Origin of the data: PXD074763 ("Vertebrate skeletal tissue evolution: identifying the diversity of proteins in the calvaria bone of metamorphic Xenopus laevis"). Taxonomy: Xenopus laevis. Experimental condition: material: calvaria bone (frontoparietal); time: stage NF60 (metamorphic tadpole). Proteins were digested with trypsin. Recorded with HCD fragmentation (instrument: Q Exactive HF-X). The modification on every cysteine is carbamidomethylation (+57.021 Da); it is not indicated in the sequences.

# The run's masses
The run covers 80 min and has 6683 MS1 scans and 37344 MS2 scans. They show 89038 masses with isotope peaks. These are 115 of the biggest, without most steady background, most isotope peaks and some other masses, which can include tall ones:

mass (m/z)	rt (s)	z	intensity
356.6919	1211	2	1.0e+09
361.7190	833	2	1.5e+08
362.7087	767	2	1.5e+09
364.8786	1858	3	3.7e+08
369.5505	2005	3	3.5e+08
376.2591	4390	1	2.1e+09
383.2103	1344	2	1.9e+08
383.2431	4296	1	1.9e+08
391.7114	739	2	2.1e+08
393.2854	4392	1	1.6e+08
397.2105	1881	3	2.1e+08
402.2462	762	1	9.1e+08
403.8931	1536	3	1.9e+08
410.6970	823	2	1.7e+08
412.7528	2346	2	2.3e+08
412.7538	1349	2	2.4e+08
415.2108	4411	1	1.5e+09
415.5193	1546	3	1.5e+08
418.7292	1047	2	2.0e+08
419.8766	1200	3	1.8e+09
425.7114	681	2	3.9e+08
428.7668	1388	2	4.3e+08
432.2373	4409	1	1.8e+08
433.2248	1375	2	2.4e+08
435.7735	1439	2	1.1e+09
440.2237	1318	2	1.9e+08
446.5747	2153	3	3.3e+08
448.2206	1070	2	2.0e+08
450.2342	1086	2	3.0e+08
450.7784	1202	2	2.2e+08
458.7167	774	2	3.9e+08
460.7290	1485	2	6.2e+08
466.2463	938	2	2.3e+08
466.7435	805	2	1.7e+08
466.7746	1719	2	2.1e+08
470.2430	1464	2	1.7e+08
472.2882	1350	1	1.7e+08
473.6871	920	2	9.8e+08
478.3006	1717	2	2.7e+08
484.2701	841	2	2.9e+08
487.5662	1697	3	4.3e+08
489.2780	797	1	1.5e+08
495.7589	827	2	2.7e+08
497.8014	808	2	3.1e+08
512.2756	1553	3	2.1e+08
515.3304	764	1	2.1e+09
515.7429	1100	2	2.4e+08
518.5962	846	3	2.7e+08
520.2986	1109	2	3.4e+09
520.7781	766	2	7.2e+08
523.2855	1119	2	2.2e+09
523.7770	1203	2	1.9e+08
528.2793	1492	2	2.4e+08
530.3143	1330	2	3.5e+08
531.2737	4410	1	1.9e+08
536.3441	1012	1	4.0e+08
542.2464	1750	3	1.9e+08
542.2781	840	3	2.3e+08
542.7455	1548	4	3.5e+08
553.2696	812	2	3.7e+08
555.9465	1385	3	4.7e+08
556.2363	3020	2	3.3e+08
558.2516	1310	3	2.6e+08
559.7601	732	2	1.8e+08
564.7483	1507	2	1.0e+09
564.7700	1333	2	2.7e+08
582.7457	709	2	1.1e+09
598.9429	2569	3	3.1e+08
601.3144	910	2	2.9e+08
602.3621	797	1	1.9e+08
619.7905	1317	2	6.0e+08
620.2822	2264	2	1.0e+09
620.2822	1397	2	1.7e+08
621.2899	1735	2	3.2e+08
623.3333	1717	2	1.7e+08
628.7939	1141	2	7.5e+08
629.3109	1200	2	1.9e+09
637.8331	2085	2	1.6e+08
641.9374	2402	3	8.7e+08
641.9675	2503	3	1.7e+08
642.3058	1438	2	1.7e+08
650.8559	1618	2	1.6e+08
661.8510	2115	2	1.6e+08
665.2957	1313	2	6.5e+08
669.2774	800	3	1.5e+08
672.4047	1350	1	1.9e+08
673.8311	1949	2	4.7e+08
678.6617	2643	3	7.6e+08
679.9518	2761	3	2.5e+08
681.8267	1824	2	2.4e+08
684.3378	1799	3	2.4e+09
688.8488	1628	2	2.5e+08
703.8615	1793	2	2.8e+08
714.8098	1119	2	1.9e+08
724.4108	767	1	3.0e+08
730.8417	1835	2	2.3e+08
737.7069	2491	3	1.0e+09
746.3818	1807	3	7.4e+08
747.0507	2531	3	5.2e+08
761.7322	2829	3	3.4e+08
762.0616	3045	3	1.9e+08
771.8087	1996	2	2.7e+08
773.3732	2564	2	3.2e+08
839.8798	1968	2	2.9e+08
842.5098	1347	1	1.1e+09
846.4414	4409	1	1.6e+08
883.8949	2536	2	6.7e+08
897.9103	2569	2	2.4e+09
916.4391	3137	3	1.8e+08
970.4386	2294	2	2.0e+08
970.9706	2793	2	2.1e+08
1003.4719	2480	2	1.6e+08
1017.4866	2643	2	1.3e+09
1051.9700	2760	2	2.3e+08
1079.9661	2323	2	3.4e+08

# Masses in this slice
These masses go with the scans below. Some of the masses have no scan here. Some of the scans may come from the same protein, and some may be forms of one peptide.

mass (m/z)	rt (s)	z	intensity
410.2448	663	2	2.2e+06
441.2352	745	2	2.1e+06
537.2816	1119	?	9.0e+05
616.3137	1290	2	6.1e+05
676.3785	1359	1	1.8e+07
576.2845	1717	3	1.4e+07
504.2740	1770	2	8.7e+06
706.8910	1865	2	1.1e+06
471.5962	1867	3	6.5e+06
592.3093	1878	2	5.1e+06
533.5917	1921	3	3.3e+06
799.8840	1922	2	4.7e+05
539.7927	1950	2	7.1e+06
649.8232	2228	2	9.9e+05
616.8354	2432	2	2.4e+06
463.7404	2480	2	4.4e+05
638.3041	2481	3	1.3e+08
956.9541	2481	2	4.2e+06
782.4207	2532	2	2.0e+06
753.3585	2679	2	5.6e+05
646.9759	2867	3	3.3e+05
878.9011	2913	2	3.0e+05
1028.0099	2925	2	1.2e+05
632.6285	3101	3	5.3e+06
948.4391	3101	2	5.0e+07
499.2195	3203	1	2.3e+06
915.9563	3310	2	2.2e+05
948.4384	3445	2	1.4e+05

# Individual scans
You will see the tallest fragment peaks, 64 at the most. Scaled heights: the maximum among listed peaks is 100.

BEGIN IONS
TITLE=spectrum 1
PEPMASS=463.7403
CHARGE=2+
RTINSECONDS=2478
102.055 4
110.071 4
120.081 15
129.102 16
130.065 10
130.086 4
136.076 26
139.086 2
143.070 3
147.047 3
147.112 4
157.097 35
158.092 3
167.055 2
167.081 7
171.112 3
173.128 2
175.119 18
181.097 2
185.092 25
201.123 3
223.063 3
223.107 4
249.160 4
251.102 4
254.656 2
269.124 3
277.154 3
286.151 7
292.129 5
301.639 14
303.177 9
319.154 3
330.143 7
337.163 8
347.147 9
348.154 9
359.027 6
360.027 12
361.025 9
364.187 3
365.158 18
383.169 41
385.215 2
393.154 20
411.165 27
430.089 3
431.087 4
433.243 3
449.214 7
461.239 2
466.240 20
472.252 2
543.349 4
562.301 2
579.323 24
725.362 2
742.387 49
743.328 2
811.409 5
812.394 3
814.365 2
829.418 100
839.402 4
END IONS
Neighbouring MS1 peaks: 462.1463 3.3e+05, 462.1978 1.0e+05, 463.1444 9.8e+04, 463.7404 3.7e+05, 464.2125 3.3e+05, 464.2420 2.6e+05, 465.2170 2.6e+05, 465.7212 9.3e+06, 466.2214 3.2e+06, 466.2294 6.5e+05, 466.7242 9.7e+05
Putative peptide: PSYLYQR, 0.99
Marked peaks:
y1	175.12
y2	303.18
y3	466.24
y4	579.32
y5	742.39
y6	829.42
b2	185.09
b3	348.15
b4	461.24
y1-NH3	158.09
y2-NH3	286.15
y3-NH3	449.21
y4-NH3	562.30
y5-NH3	725.36
y6-H2O	811.41
y6-NH3	812.39
b2-H2O	167.08
b3-H2O	330.14
a2	157.10
a4	433.24
int. SY-CO	223.11
int. YL-CO	249.16
int. SY	251.10
int. YL	277.15
int. YQ	292.13
int. SYL	364.19
imm Y	136.08

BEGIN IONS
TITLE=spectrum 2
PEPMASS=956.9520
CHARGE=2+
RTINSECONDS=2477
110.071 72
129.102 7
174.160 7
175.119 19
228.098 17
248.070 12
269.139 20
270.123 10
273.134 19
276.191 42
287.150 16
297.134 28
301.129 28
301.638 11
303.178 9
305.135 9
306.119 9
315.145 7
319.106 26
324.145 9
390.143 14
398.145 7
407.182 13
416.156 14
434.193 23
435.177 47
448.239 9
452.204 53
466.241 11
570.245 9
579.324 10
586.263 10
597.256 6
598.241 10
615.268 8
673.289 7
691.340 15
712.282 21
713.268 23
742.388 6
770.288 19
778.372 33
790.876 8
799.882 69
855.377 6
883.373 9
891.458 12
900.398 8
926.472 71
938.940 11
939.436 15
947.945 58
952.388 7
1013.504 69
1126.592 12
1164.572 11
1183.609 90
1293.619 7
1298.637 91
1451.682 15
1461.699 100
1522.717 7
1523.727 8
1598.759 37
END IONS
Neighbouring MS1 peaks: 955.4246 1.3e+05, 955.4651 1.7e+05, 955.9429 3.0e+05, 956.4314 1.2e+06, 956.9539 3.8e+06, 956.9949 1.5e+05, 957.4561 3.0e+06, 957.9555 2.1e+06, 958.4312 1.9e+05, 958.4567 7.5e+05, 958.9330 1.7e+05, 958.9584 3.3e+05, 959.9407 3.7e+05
Compared with scan 1, this peptide measures about 986.42 Da heavier. The two peak together, so the shorter may have broken off the longer in the ion source. Shared peaks include that scan's y1, y2, y3, y4 and y5.
Putative peptide: QWHYDGLSPSYLYQR, 0.99
Marked peaks:
y1	175.12
y2	303.18
y3	466.24
y4	579.32
y5	742.39
y7	926.47
y8	1013.50
y9	1126.59
y10	1183.61
y11	1298.64
y12	1461.70
y13	1598.76
y13 2+	799.88
b2	315.15
b3	452.20
b4	615.27
b7	900.40
b10 2+	586.26
y13-H2O 2+	790.88
b2-H2O	297.13
b3-H2O	434.19
b3-NH3	435.18
b4-H2O	597.26
b4-NH3	598.24
b5-H2O	712.28
b5-NH3	713.27
b6-NH3	770.29
b7-NH3	883.37
a2	287.15
parent-H2O 2+	947.95
int. HY-CO	273.13
int. HY	301.13
int. WH	324.15
int. HYD	416.16
imm H	110.07

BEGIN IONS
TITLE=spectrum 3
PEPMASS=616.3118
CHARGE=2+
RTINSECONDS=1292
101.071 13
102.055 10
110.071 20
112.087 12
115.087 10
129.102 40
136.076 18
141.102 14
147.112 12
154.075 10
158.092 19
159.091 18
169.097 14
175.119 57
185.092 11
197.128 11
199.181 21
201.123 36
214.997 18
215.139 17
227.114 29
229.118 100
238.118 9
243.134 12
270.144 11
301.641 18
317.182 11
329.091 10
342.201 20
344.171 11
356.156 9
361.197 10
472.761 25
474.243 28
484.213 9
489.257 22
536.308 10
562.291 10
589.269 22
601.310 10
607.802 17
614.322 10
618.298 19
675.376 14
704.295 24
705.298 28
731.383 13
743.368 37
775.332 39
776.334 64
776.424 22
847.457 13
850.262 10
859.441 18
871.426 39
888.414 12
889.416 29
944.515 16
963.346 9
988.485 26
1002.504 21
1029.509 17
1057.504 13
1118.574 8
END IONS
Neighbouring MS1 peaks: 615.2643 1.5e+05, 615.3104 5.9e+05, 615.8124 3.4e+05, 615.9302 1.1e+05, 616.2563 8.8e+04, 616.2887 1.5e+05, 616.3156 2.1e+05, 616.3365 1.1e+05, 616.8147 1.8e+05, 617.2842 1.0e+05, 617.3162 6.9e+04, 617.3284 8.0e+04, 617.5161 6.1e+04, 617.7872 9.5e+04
Putative peptide: SREQIEQWR, 0.99
Marked peaks:
y1	175.12
y2	361.20
y3	489.26
y4	618.30
y5	731.38
y6	859.44
y7	988.49
b5	614.32
b6	743.37
b7	871.43
b8	1057.50
y1-NH3	158.09
y2-NH3	344.17
b2-NH3	227.11
b3-NH3	356.16
b4-NH3	484.21
a8	1029.51
parent-NH3 2+	607.80
imm Q	101.07
imm E	102.06
imm R-NH3	112.09
imm W	159.09

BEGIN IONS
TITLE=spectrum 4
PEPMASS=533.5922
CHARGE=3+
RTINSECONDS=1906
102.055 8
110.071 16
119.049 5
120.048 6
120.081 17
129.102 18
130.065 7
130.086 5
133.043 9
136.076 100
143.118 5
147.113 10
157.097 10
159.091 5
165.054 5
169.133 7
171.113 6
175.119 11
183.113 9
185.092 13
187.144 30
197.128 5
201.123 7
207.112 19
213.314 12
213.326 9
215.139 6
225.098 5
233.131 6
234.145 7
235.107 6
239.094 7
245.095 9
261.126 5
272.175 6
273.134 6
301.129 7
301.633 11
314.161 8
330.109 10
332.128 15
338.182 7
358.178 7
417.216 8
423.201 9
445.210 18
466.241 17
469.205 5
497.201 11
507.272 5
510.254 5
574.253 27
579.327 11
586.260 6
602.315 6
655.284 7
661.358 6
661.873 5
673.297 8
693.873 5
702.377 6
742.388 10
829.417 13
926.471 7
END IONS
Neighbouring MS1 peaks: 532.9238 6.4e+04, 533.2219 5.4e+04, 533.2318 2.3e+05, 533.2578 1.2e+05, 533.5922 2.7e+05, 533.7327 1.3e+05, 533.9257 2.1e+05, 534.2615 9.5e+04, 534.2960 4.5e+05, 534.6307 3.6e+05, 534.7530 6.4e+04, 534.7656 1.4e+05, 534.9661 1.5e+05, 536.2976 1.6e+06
Compared with scan 2, this peptide measures about 314.13 Da lighter. The peaks in common include that scan's y1, y3, y4, y5 and y7. Moved by the same mass: scan 2's b4 to 301.13 (b2 here), b7 to 586.26 (b5 here).
Putative peptide: HYDGLSPSYLYQR, 0.99
Marked peaks:
y1	175.12
y3	466.24
y4	579.33
y5	742.39
y6	829.42
y7	926.47
b2	301.13
b5	586.26
b6	673.30
b6-H2O	655.28
a2	273.13
imm H	110.07
imm Y	136.08

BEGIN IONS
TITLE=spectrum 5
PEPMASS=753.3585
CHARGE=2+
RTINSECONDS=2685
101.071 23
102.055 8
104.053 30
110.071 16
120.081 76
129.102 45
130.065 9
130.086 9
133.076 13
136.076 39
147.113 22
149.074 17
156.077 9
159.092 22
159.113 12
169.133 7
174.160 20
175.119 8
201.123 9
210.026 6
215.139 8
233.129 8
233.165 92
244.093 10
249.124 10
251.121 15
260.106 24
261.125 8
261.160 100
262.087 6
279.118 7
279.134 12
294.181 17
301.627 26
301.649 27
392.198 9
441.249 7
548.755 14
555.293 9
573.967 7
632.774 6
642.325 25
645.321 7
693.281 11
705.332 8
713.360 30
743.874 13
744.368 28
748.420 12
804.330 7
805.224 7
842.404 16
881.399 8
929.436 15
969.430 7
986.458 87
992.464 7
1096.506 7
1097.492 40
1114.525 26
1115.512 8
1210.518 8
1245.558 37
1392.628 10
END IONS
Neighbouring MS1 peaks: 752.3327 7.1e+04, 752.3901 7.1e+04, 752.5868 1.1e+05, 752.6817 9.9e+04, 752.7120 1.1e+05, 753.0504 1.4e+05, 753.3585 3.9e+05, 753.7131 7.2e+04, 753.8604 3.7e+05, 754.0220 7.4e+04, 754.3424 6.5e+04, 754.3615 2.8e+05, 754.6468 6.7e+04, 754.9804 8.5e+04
Putative peptide: IFMQGSEASNFFK, 0.99
Marked peaks:
y1	147.11
y2	294.18
y3	441.25
y4	555.29
y5	642.33
y6	713.36
y7	842.40
y8	929.44
y9	986.46
y10	1114.53
y11	1245.56
y12	1392.63
b2	261.16
b3	392.20
y1-H2O	129.10
y1-NH3	130.09
y9-NH3	969.43
y10-H2O	1096.51
y10-NH3	1097.49
y10-H2O 2+	548.76
a2	233.17
int. FM-CO	251.12
int. MQ	260.11
int. FM	279.12
imm Q	101.07
imm E	102.06
imm M	104.05
imm F	120.08

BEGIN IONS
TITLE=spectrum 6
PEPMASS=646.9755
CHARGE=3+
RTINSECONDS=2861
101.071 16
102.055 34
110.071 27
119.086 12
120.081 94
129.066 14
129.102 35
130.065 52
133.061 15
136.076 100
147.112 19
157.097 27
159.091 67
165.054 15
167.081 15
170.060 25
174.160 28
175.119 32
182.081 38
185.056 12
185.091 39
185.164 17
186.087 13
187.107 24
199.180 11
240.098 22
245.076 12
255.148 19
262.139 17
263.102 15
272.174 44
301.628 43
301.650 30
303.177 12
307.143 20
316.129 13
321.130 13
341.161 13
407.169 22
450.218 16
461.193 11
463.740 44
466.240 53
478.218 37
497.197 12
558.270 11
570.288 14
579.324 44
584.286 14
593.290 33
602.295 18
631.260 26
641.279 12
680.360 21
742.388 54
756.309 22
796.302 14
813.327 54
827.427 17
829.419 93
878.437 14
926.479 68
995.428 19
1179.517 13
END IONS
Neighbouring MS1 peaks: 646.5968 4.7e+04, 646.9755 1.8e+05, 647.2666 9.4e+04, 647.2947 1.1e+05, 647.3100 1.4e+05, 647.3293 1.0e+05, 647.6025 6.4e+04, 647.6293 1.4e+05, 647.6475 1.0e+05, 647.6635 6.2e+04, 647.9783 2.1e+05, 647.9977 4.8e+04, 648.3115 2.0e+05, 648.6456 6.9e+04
Relative to scan 2, the neutral mass is about 26.02 Da heavier. The peaks in common include scan 2's y1, y2, y3, y4, y5 and y7. Shifted by that mass: that scan's b2 to 341.16, b3 to 478.22, b4 to 641.28.
Putative peptide: (+26)-QWHYDGLSPSYLYQR, 0.90
Marked peaks:
y1	175.12
y2	303.18
y3	466.24
y4	579.32
y5	742.39
y6	829.42
y7	926.48
y7 2+	463.74
b2	341.16
b3	478.22
b4	641.28
b5	756.31
b6	813.33
b6 2+	407.17
b3-NH3	461.19
b6-NH3	796.30
b8-H2O	995.43
b10-H2O	1179.52
int. SP-CO	157.10
int. SP-H2O	167.08
int. SP	185.09
imm Q	101.07
imm H	110.07
imm Y	136.08
imm W	159.09

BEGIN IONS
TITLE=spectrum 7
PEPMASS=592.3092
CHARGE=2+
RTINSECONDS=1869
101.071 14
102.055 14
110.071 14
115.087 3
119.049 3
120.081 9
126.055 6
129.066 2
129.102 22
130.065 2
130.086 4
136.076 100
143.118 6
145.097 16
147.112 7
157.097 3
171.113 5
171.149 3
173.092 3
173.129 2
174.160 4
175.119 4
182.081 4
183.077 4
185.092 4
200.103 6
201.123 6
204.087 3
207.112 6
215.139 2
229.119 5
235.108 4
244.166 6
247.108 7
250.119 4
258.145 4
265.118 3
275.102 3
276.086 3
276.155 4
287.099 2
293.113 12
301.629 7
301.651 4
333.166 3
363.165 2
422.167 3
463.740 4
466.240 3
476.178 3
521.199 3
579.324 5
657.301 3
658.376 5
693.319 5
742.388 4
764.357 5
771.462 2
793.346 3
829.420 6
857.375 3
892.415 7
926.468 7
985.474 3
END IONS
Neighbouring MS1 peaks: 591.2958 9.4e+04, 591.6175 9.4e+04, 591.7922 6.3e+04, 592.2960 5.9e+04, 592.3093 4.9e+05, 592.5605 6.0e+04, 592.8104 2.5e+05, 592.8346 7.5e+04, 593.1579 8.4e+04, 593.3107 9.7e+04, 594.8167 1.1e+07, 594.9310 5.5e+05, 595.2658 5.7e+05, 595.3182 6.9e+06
Against scan 1, the neutral mass is about 257.14 Da heavier. Recurring here: that scan's y1, y3, y4, y5 and y6.
Putative peptide: GLSPSYLYQR, 0.90
Marked peaks:
y1	175.12
y3	466.24
y4	579.32
y5	742.39
y6	829.42
y7	926.47
y7 2+	463.74
b2	171.11
b3	258.15
a2	143.12
imm Q	101.07
imm Y	136.08

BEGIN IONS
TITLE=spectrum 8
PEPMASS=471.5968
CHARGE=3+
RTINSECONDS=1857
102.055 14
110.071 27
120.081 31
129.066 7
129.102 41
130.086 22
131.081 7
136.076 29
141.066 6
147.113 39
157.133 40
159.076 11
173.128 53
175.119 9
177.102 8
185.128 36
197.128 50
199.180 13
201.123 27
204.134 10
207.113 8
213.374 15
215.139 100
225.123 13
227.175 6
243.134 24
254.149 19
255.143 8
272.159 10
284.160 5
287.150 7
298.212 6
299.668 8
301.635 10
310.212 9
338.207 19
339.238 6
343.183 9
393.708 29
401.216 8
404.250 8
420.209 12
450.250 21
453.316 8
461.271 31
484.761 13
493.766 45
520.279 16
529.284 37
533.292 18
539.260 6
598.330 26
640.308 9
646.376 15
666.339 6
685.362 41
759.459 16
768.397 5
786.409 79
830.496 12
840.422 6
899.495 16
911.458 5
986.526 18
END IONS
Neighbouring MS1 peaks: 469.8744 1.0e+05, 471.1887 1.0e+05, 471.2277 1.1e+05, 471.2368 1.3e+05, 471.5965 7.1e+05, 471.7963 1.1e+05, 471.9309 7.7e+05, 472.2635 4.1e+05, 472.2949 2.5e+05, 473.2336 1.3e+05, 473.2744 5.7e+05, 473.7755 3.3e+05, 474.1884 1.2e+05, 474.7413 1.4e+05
Putative peptide: ELLASLTSHGSGLK, 0.99
Marked peaks:
y1	147.11
y4	404.25
y5	461.27
y6	598.33
y6 2+	299.67
y7	685.36
y7 2+	343.18
y8	786.41
y8 2+	393.71
y9	899.50
y9 2+	450.25
y10	986.53
y10 2+	493.77
y11 2+	529.28
b2	243.13
y1-H2O	129.10
y1-NH3	130.09
y8-H2O	768.40
y10-H2O 2+	484.76
y11-H2O 2+	520.28
b2-H2O	225.12
b3-H2O	338.21
a1	102.06
a2	215.14
int. AS-CO	131.08
int. AS-H2O	141.07
int. LA-CO	157.13
int. AS	159.08
int. SL-CO	173.13
int. LA	185.13
int. LL-CO	199.18
int. SL	201.12
int. LL	227.18
int. LAS-H2O	254.15
int. LAS	272.16
int. LLA	298.21
imm H	110.07

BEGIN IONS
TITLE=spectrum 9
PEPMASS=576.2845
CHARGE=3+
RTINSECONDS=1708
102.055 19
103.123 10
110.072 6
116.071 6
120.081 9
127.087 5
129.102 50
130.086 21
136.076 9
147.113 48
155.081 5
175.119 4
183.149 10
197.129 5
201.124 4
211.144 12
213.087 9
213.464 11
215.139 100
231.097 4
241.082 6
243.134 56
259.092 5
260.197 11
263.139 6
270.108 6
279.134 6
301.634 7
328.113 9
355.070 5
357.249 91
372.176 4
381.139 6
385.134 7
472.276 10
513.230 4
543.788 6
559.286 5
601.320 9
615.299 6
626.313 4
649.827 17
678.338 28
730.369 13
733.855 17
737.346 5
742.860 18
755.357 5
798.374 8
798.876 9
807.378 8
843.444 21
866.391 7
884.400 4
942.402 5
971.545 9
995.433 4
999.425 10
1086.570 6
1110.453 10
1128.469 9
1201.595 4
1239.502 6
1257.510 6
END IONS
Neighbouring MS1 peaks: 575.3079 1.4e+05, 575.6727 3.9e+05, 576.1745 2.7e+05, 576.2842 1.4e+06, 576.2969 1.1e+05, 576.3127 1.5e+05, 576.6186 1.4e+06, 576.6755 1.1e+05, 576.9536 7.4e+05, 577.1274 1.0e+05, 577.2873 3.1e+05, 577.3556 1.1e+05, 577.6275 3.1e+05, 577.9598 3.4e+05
Putative peptide: LEEGPDDKLEEDPLK, 0.75; or other, 0.25
Marked peaks:
y1	147.11
y2	260.20
y3	357.25
y4	472.28
y5	601.32
y7	843.44
y8	971.55
y9	1086.57
y9 2+	543.79
y10	1201.60
y11 2+	649.83
y12 2+	678.34
y13 2+	742.86
y14 2+	807.38
b2	243.13
b3	372.18
b8	884.40
y1-H2O	129.10
y1-NH3	130.09
y13-H2O 2+	733.86
y14-H2O 2+	798.37
b8-H2O	866.39
a2	215.14
int. GP-CO	127.09
int. GP	155.08
int. PL-CO	183.15
int. PL	211.14
int. PD	213.09
int. EE-CO	231.10
int. EE-H2O	241.08
int. EE	259.09
int. GPD	270.11
int. PDD	328.11
int. GPDD	385.13
imm E	102.06
y14-H2O 2+ M+1	798.88

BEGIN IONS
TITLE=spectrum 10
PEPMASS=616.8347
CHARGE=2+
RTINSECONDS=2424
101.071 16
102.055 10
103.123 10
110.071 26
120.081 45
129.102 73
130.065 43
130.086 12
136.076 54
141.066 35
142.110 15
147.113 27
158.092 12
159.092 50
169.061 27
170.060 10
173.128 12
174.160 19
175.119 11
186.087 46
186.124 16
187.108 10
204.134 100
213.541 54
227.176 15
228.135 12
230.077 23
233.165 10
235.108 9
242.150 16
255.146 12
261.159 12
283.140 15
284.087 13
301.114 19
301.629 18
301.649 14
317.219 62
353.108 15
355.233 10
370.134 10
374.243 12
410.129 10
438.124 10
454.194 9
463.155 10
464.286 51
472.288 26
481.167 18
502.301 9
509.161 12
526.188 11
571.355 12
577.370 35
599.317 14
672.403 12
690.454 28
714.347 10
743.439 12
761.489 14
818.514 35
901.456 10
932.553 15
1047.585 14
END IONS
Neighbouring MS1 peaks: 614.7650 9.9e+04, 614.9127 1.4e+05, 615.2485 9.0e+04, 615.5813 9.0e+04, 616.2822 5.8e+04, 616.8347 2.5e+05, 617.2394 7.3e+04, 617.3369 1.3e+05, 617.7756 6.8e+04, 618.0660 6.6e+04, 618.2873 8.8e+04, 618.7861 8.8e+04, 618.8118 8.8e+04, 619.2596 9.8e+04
Putative peptide: ANDNGALLFIGK, 0.99
Marked peaks:
y1	147.11
y2	204.13
y3	317.22
y4	464.29
y5	577.37
y6	690.45
y7	761.49
y8	818.51
y9	932.55
y10	1047.59
b2	186.09
b3	301.11
y1-H2O	129.10
y1-NH3	130.09
y2-H2O	186.12
y2-NH3	187.11
b2-NH3	169.06
b3-NH3	284.09
b6-NH3	526.19
a2	158.09
int. LL	227.18
int. ND	230.08
int. LF-CO	233.17
int. GAL	242.15
int. LF	261.16
int. GALL	355.23
int. LLF	374.24
imm F	120.08

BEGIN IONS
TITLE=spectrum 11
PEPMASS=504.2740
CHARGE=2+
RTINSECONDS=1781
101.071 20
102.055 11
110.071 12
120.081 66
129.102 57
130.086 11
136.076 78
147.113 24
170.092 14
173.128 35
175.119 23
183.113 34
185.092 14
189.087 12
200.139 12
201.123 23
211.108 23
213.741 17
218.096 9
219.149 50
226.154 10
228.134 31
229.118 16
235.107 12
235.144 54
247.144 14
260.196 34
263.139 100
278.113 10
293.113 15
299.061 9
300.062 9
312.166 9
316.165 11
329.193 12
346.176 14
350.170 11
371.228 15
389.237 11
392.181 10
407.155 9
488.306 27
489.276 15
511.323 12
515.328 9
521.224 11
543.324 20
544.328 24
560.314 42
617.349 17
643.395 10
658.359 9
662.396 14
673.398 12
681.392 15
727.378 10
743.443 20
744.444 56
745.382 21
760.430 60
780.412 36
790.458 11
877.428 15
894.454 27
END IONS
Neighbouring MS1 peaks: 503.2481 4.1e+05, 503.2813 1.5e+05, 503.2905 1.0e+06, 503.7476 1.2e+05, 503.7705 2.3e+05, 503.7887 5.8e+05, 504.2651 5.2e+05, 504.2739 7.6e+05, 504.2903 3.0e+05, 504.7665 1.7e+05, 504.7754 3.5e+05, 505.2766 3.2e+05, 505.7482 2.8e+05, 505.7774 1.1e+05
Putative peptide: LNYEVELK, 0.99
Marked peaks:
y1	147.11
y2	260.20
y3	389.24
y4	488.31
y5	617.35
y6	780.41
y7	894.45
b2	228.13
y1-H2O	129.10
y1-NH3	130.09
y3-H2O	371.23
y7-NH3	877.43
b2-NH3	211.11
a2	200.14
int. YEV	392.18
int. NYE	407.16
int. YEVE	521.22
imm E	102.06
imm Y	136.08
Looks chimeric with: VFSIAVTNR (2+, m/z 503.79): y1 175.12, b2 247.14, y4 489.28, y5 560.31, y6 673.40, y7 760.43

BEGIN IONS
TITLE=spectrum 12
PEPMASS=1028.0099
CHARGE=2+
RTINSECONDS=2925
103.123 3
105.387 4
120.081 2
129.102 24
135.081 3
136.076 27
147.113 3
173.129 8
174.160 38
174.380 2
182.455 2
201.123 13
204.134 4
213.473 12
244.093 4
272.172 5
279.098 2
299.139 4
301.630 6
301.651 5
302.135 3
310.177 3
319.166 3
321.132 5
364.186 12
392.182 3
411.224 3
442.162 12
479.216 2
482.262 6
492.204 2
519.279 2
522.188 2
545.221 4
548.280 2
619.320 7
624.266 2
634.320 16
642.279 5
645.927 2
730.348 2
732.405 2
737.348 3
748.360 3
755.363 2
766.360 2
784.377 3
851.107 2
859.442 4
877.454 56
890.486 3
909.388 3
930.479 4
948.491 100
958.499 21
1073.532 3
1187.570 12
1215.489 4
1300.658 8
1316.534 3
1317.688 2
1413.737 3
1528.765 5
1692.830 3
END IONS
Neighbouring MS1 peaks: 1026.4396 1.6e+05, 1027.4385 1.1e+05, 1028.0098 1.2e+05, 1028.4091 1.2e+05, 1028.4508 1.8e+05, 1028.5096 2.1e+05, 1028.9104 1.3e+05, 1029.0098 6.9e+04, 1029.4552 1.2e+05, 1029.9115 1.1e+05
Putative peptide: SLYYDLLNDPELHATYK, 0.99
Marked peaks:
y1	147.11
y2	310.18
y3	411.22
y4	482.26
y5	619.32
y6	732.41
y8	958.50
y9	1073.53
y10	1187.57
y11	1300.66
y12	1413.74
y13	1528.77
b2	201.12
b3	364.19
b5	642.28
b6	755.36
y1-H2O	129.10
b5-H2O	624.27
b6-H2O	737.35
a2	173.13
int. YDL	392.18
int. YYD	442.16
int. PELHA	548.28
imm Y	136.08

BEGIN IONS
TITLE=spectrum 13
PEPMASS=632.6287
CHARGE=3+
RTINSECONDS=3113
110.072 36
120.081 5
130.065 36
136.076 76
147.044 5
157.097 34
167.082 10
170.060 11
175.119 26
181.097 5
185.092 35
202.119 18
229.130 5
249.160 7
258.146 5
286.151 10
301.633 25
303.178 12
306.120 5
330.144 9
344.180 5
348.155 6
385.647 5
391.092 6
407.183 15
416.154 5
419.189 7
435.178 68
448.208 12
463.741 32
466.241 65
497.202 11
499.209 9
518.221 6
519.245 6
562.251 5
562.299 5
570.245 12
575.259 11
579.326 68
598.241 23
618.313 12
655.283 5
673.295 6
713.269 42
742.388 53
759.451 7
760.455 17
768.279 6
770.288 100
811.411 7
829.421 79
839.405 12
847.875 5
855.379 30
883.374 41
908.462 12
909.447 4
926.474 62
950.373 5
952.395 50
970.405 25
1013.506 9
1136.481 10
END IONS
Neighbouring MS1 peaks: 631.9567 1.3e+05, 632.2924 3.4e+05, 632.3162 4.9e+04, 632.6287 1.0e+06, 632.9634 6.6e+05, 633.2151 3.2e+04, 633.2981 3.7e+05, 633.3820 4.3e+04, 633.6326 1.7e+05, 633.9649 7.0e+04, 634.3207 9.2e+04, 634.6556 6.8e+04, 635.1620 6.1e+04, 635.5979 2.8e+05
Compared with scan 2, this peptide measures about 17.03 Da lighter. The peaks in common include that scan's y1, y2, y3, y4, y5, y7 and y8. Shifted by that mass: scan 2's b3 to 435.18, b4 to 598.24, b7 to 883.37.
Putative peptide: (pyro)-QWHYDGLSPSYLYQR, 0.99
Marked peaks:
y1	175.12
y2	303.18
y3	466.24
y4	579.33
y5	742.39
y6	829.42
y7	926.47
y7 2+	463.74
y8	1013.51
b3	435.18
b4	598.24
b5	713.27
b6	770.29
b6 2+	385.65
b7	883.37
b8	970.41
y2-NH3	286.15
y4-NH3	562.30
y6-H2O	811.41
y7-H2O	908.46
y7-NH3	909.45
b8-H2O	952.40
b10-H2O	1136.48
a3	407.18
a4	570.25
a7	855.38
int. SP-CO	157.10
int. SP-H2O	167.08
int. SP	185.09
int. GLS	258.15
int. PSY-H2O	330.14
int. PSY	348.16
int. HYD	416.15
imm H	110.07
imm Y	136.08

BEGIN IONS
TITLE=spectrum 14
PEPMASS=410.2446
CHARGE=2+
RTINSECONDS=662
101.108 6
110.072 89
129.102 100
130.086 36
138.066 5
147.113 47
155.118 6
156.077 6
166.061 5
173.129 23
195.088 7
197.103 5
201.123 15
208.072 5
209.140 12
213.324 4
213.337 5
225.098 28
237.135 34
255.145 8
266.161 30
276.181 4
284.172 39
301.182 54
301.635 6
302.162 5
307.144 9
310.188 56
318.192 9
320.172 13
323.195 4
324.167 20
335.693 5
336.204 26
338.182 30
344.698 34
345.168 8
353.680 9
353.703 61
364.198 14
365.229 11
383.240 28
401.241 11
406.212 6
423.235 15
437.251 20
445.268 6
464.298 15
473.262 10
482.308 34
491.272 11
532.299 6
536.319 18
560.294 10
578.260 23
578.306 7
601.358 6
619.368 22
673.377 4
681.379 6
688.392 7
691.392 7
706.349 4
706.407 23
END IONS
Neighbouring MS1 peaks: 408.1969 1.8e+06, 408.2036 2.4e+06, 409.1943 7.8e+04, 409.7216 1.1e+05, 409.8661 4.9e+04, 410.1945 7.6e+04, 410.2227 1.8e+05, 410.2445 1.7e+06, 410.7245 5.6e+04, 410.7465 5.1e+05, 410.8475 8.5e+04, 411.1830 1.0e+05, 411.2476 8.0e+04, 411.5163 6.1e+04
Putative peptide: LSHVVHK, 0.99
Marked peaks:
y1	147.11
y2	284.17
y3	383.24
y4	482.31
y5	619.37
y5 2+	310.19
y6 2+	353.70
b2	201.12
b3	338.18
b4	437.25
b5	536.32
b6	673.38
y1-H2O	129.10
y1-NH3	130.09
y2-H2O	266.16
y3-H2O	365.23
y4-H2O	464.30
y6-H2O	688.39
y6-H2O 2+	344.70
b3-H2O	320.17
a2	173.13
parent-H2O 2+	401.24
int. SH-CO	197.10
int. HV-CO	209.14
int. SH	225.10
int. HV	237.14
int. SHV	324.17
int. HVV	336.20
int. SHVV	423.24
int. HVVH	473.26
imm K	101.11
imm H	110.07

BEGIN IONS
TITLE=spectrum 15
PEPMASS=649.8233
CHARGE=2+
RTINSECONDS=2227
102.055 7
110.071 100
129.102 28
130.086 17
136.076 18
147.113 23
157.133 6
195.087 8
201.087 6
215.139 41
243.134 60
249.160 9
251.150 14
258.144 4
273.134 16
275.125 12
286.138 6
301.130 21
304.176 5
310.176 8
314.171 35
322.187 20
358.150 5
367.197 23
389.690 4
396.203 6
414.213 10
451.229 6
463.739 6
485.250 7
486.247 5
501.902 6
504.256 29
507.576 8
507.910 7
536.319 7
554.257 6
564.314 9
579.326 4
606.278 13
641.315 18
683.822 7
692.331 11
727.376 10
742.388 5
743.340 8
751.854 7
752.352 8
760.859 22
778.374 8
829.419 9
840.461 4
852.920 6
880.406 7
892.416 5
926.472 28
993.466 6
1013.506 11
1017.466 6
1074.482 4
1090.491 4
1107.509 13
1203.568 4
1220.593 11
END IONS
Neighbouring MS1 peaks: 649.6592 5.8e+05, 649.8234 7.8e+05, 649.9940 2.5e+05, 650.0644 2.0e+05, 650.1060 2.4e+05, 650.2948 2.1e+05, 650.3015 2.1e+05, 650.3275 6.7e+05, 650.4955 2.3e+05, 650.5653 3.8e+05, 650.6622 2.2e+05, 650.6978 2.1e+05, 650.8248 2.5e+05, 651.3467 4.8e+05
Relative to scan 7, this peptide measures about 115.03 Da heavier. Shared peaks include scan 7's y4, y5, y6, y7 and y7 2+. Shifted by that mass: scan 7's b2 to 286.14 (b3 here).
Putative peptide: DGLSPSYLYQR, 0.85; or other, 0.15
Marked peaks:
y4	579.33
y5	742.39
y6	829.42
y7	926.47
y7 2+	463.74
y8	1013.51
b3	286.14
b10-NH3	1107.51
a3	258.14
parent-NH3 2+	641.32
imm Y	136.08

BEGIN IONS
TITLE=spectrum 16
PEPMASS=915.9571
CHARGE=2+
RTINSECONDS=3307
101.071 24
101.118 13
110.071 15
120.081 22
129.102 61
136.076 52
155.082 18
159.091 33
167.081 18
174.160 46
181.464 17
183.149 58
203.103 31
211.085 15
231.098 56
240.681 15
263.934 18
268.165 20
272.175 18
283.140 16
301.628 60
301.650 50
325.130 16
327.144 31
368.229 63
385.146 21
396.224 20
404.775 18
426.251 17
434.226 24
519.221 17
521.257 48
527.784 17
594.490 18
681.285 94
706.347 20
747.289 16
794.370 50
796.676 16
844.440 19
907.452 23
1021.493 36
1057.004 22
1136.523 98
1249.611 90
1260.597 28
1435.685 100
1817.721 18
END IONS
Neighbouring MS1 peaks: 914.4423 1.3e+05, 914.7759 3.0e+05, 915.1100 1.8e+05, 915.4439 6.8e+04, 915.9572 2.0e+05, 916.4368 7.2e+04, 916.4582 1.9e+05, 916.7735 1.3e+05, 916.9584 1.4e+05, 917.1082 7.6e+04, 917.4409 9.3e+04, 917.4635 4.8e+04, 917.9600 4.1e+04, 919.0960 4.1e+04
Putative peptide: GAGPIWLDNIICSGTEK, 0.99
Marked peaks:
y4	434.23
y5	521.26
y6	681.29
y7	794.37
y8	907.45
y9	1021.49
y10	1136.52
y11	1249.61
y12	1435.69
b4	283.14
b5	396.22
y1-H2O	129.10
a2	101.07
a5	368.23
int. GP	155.08
int. TE-CO	203.10
int. TE	231.10
int. GPI	268.17
imm W	159.09

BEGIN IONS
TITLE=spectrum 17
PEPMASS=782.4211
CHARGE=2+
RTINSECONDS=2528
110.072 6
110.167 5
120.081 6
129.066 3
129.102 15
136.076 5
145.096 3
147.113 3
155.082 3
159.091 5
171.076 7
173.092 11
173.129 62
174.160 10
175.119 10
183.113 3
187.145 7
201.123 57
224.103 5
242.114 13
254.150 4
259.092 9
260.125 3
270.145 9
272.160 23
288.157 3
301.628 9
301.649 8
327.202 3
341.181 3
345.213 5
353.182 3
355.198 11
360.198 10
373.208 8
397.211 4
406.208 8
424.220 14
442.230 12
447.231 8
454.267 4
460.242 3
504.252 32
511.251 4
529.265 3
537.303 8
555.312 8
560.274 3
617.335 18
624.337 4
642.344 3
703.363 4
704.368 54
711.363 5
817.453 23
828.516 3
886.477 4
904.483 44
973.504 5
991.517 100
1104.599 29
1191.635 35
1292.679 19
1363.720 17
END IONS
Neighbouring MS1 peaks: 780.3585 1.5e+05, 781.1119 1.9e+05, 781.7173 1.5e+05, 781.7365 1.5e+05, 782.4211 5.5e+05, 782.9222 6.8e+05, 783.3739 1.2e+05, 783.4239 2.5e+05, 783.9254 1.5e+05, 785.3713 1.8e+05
Putative peptide: SIATSLSSLSLGSGQR, 0.99
Marked peaks:
y1	175.12
y3	360.20
y4	447.23
y5	504.25
y6	617.34
y7	704.37
y8	817.45
y9	904.48
y10	991.52
y11	1104.60
y12	1191.64
y13	1292.68
y14	1363.72
b2	201.12
b3	272.16
b4	373.21
b5	460.24
y9-H2O	886.48
y10-H2O	973.50
b2-H2O	183.11
b3-H2O	254.15
b4-H2O	355.20
b5-H2O	442.23
b6-H2O	555.31
b7-H2O	642.34
a2	173.13
a4	345.21
int. AT-CO	145.10
int. AT-H2O	155.08
int. AT	173.09
int. ATS-H2O	242.11
int. ATS	260.13
int. SLS-H2O	270.15
int. SLS	288.16

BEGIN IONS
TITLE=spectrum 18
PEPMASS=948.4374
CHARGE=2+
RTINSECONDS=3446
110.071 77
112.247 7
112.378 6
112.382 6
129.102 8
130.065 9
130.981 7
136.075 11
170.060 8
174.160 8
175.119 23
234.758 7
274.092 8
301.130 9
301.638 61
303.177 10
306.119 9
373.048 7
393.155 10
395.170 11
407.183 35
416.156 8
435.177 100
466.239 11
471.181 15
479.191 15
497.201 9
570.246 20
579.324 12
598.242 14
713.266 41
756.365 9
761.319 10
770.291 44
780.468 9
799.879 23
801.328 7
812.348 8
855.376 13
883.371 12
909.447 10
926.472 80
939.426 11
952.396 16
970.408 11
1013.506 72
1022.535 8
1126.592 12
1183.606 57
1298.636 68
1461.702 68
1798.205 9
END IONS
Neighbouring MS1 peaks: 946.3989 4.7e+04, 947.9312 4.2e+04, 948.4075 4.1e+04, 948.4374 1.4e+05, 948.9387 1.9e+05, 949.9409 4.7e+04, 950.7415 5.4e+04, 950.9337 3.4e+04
The same neutral mass as scan 13, at another charge, but 6 min later. Recurring here: scan 13's b7, b8, y1, y2, y3, y4, y7 and y8.
Putative peptide: (pyro)-QWHYDGLSPSYLYQR, 0.99
Marked peaks:
y1	175.12
y2	303.18
y3	466.24
y4	579.32
y7	926.47
y8	1013.51
y9	1126.59
y10	1183.61
y11	1298.64
y12	1461.70
y13 2+	799.88
b3	435.18
b4	598.24
b5	713.27
b6	770.29
b7	883.37
b8	970.41
y7-NH3	909.45
b8-H2O	952.40
a3	407.18
a4	570.25
a7	855.38
parent-H2O 2+	939.43
int. HY	301.13
int. HYD	416.16
imm H	110.07
imm Y	136.08

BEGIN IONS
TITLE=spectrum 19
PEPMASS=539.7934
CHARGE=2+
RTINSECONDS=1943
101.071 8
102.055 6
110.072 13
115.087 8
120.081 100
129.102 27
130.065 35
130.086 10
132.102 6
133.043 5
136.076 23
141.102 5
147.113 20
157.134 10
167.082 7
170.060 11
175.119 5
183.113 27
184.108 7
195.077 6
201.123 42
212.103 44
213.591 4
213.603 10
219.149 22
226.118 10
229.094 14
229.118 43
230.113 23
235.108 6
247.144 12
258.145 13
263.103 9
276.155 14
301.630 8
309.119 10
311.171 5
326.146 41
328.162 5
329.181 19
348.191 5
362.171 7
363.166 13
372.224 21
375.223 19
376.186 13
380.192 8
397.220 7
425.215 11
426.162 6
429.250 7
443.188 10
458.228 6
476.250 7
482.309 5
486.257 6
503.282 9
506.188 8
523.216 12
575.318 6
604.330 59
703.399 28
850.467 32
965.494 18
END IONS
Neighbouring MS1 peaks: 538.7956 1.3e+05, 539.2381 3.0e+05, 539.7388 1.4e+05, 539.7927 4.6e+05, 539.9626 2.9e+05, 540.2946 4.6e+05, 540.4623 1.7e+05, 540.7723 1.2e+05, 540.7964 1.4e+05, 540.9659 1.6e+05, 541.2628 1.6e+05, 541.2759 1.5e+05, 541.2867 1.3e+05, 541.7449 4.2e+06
Putative peptide: LDFVTQVEK, 0.99
Marked peaks:
y1	147.11
y2	276.16
y3	375.22
y4	503.28
y5	604.33
y6	703.40
y7	850.47
y8	965.49
b2	229.12
b3	376.19
y1-H2O	129.10
y1-NH3	130.09
y2-H2O	258.15
y4-NH3	486.26
a2	201.12
a3	348.19
int. TQ-H2O	212.10
int. FV-CO	219.15
int. TQ	230.11
int. DF-CO	235.11
int. FV	247.14
int. DF	263.10
int. VTQ-H2O	311.17
int. VTQ	329.18
int. DFV	362.17
int. TQVE	458.23
int. FVTQ	476.25
imm Q	101.07
imm E	102.06
imm F	120.08

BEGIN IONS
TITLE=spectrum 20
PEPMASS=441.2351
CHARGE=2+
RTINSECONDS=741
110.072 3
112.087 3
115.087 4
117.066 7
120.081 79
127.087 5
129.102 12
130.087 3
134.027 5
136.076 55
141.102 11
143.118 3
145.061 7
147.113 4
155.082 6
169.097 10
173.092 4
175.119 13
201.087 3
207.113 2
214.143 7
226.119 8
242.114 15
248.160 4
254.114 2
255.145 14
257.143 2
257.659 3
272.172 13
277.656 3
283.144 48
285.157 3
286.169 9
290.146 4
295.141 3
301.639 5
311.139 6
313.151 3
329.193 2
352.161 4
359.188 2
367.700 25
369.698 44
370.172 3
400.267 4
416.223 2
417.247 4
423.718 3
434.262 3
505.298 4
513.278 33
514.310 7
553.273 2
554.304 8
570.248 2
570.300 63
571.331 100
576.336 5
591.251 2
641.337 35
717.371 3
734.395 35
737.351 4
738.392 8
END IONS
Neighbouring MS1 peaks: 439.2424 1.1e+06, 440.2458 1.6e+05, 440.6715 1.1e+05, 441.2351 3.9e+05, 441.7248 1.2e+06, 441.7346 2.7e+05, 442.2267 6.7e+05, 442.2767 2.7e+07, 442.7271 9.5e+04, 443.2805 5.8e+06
Putative peptide: FYGNKPR, 0.99
Marked peaks:
y1	175.12
y2	272.17
y3	400.27
y4	514.31
y4 2+	257.66
y5	571.33
y5 2+	286.17
y6	734.40
y6 2+	367.70
b2	311.14
y2-NH3	255.15
y5-NH3	554.30
y5-NH3 2+	277.66
y6-NH3	717.37
y6-NH3 2+	359.19
a2	283.14
imm R-NH3	112.09
imm F	120.08
imm Y	136.08

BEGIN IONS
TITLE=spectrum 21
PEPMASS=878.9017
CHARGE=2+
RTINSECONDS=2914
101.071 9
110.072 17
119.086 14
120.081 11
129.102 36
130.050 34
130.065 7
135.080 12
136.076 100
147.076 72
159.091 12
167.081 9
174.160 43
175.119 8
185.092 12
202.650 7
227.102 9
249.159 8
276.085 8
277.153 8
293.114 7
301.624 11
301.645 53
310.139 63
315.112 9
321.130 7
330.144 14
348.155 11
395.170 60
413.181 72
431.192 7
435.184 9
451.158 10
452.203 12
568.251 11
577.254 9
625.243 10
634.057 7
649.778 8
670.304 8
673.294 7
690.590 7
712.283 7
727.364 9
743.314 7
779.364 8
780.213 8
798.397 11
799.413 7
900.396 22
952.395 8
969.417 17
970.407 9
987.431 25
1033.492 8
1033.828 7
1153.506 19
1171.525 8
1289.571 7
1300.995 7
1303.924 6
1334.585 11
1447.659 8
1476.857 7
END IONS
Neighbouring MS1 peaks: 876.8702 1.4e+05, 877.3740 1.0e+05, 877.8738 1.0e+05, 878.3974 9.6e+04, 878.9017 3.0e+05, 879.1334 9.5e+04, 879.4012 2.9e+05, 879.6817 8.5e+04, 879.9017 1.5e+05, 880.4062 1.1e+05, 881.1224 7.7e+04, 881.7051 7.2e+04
Relative to scan 2, the neutral mass is about 156.10 Da lighter. The peaks in common include that scan's b3 and b7. Shifted by that mass: scan 2's y2 to 147.08 (y1 here), y3 to 310.14 (y2 here).
Putative peptide: QWHYDGLSPSYLYQ, 0.99
Marked peaks:
y1	147.08
y2	310.14
b3	452.20
b7	900.40
b8	987.43
b10	1171.53
b11	1334.59
b12	1447.66
y1-NH3	130.05
y2-NH3	293.11
b5-H2O	712.28
b8-H2O	969.42
b8-NH3	970.41
b10-H2O	1153.51
b10-H2O 2+	577.25
a1	101.07
int. SP-H2O	167.08
int. SP	185.09
int. YL-CO	249.16
int. YL	277.15
int. PSY-H2O	330.14
int. PSY	348.16
int. SPSY	435.18
imm H	110.07
imm Y	136.08
imm W	159.09

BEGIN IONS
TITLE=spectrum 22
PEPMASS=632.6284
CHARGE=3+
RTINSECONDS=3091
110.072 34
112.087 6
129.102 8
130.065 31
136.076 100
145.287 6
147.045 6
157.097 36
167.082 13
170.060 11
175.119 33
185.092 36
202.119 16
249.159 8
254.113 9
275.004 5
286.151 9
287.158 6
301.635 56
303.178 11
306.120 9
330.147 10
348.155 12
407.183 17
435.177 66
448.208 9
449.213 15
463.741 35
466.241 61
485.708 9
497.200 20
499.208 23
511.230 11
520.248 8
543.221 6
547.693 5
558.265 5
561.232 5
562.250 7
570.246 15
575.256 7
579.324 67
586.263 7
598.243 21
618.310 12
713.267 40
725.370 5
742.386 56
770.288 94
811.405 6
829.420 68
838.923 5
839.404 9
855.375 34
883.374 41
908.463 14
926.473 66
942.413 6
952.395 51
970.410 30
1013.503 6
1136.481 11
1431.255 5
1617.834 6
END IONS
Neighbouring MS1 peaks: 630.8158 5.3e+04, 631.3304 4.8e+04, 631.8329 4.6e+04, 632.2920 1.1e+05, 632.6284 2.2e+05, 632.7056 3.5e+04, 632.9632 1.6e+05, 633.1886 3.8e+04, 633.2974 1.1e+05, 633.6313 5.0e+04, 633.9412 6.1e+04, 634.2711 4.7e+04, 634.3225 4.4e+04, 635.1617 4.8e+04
Same precursor as scan 13 and at about the same time. Shared peaks include scan 13's y2, y3, y4, y5, y6, y7, y7 2+ and y8.
Putative peptide: (pyro)-QWHYDGLSPSYLYQR, 0.99
Marked peaks:
y1	175.12
y2	303.18
y3	466.24
y4	579.32
y5	742.39
y6	829.42
y7	926.47
y7 2+	463.74
y8	1013.50
b3	435.18
b4	598.24
b5	713.27
b6	770.29
b7	883.37
b8	970.41
b8 2+	485.71
y2-NH3	286.15
y3-NH3	449.21
y6-H2O	811.41
y7-H2O	908.46
b8-H2O	952.40
b10-H2O	1136.48
a3	407.18
a4	570.25
a7	855.38
a8	942.41
int. SP-CO	157.10
int. SP-H2O	167.08
int. SP	185.09
int. PSY-H2O	330.15
int. PSY	348.16
imm H	110.07
imm R-NH3	112.09
imm Y	136.08

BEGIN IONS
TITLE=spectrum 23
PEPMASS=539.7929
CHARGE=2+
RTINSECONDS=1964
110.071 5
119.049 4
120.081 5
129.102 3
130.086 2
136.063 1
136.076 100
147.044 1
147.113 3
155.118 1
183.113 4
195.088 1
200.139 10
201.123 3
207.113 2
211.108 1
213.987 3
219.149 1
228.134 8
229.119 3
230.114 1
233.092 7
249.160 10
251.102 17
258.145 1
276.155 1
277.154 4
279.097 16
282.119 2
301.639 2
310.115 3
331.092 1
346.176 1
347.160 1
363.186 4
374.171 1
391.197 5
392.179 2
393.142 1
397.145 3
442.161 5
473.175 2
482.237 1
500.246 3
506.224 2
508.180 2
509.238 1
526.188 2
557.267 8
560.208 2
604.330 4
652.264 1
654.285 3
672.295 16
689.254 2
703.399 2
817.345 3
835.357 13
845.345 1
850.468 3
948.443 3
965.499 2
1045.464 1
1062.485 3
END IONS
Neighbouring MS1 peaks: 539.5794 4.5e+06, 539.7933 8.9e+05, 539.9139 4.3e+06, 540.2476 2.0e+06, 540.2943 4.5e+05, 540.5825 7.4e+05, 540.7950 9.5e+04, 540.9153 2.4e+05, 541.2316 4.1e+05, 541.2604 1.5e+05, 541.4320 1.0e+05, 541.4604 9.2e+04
The same precursor as scan 19 and at about the same time. Recurring here: scan 19's b2, y1, y2, y5, y6, y7 and y8.
Putative peptide: LDFVTQVEK, 0.90
Marked peaks:
y1	147.11
y2	276.16
y5	604.33
y6	703.40
y7	850.47
y8	965.50
b2	229.12
y1-H2O	129.10
y1-NH3	130.09
y2-H2O	258.15
b2-H2O	211.11
a2	201.12
imm F	120.08

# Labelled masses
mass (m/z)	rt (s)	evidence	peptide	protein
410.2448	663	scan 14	LSHVVHK	serpinf1.L
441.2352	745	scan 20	FYGNKPR	serpinf1.L
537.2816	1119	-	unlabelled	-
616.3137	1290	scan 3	SREQIEQWR	ucma.S
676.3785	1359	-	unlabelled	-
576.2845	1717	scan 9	LEEGPDDKLEEDPLK (uncertain)	-
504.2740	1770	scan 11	LNYEVELK	serpinf1.L
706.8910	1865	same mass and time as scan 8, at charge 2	ELLASLTSHGSGLK	serpinf1.L
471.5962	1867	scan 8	ELLASLTSHGSGLK	serpinf1.L
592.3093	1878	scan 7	GLSPSYLYQR	ucma.S
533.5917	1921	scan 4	HYDGLSPSYLYQR	ucma.S
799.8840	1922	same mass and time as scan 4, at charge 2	HYDGLSPSYLYQR	ucma.S
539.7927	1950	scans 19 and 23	LDFVTQVEK	serpinf1.L
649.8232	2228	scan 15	DGLSPSYLYQR	ucma.S
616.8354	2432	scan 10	ANDNGALLFIGK	serpinf1.L
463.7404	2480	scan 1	PSYLYQR	ucma.S
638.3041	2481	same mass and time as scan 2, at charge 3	QWHYDGLSPSYLYQR	ucma.S
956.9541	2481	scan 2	QWHYDGLSPSYLYQR	ucma.S
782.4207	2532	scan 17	SIATSLSSLSLGSGQR	serpinf1.L
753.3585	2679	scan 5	IFMQGSEASNFFK	ucma.S
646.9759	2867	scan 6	(+26)-QWHYDGLSPSYLYQR	ucma.S
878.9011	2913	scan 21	QWHYDGLSPSYLYQ	ucma.S
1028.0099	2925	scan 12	SLYYDLLNDPELHATYK	serpinf1.L
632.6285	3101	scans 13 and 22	(pyro)-QWHYDGLSPSYLYQR	ucma.S
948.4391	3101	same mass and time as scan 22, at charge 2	(pyro)-QWHYDGLSPSYLYQR	ucma.S
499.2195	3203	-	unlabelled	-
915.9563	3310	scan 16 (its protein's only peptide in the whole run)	GAGPIWLDNIICSGTEK	loxl3.S (rests on one peptide)
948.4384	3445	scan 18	(pyro)-QWHYDGLSPSYLYQR	ucma.S

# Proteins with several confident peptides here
- Scans 1, 2, 3, 4, 5, 6, 7, 13, 15, 18, 21 and 22: 8 peptides of Unique cartilage matrix-associated protein (ucma.S, A0A1L8GTR6). These scans cover residues 47-59 and 112-135 of its 138 residues.
- Scans 8, 10, 11, 12, 14, 17, 19, 20 and 23: 8 peptides of MGC82984 protein (serpinf1.L, Q6GN71). These scans cover residues 74-89, 97-127, 142-157, 309-316, 343-349 and 389-400 of its 409 residues.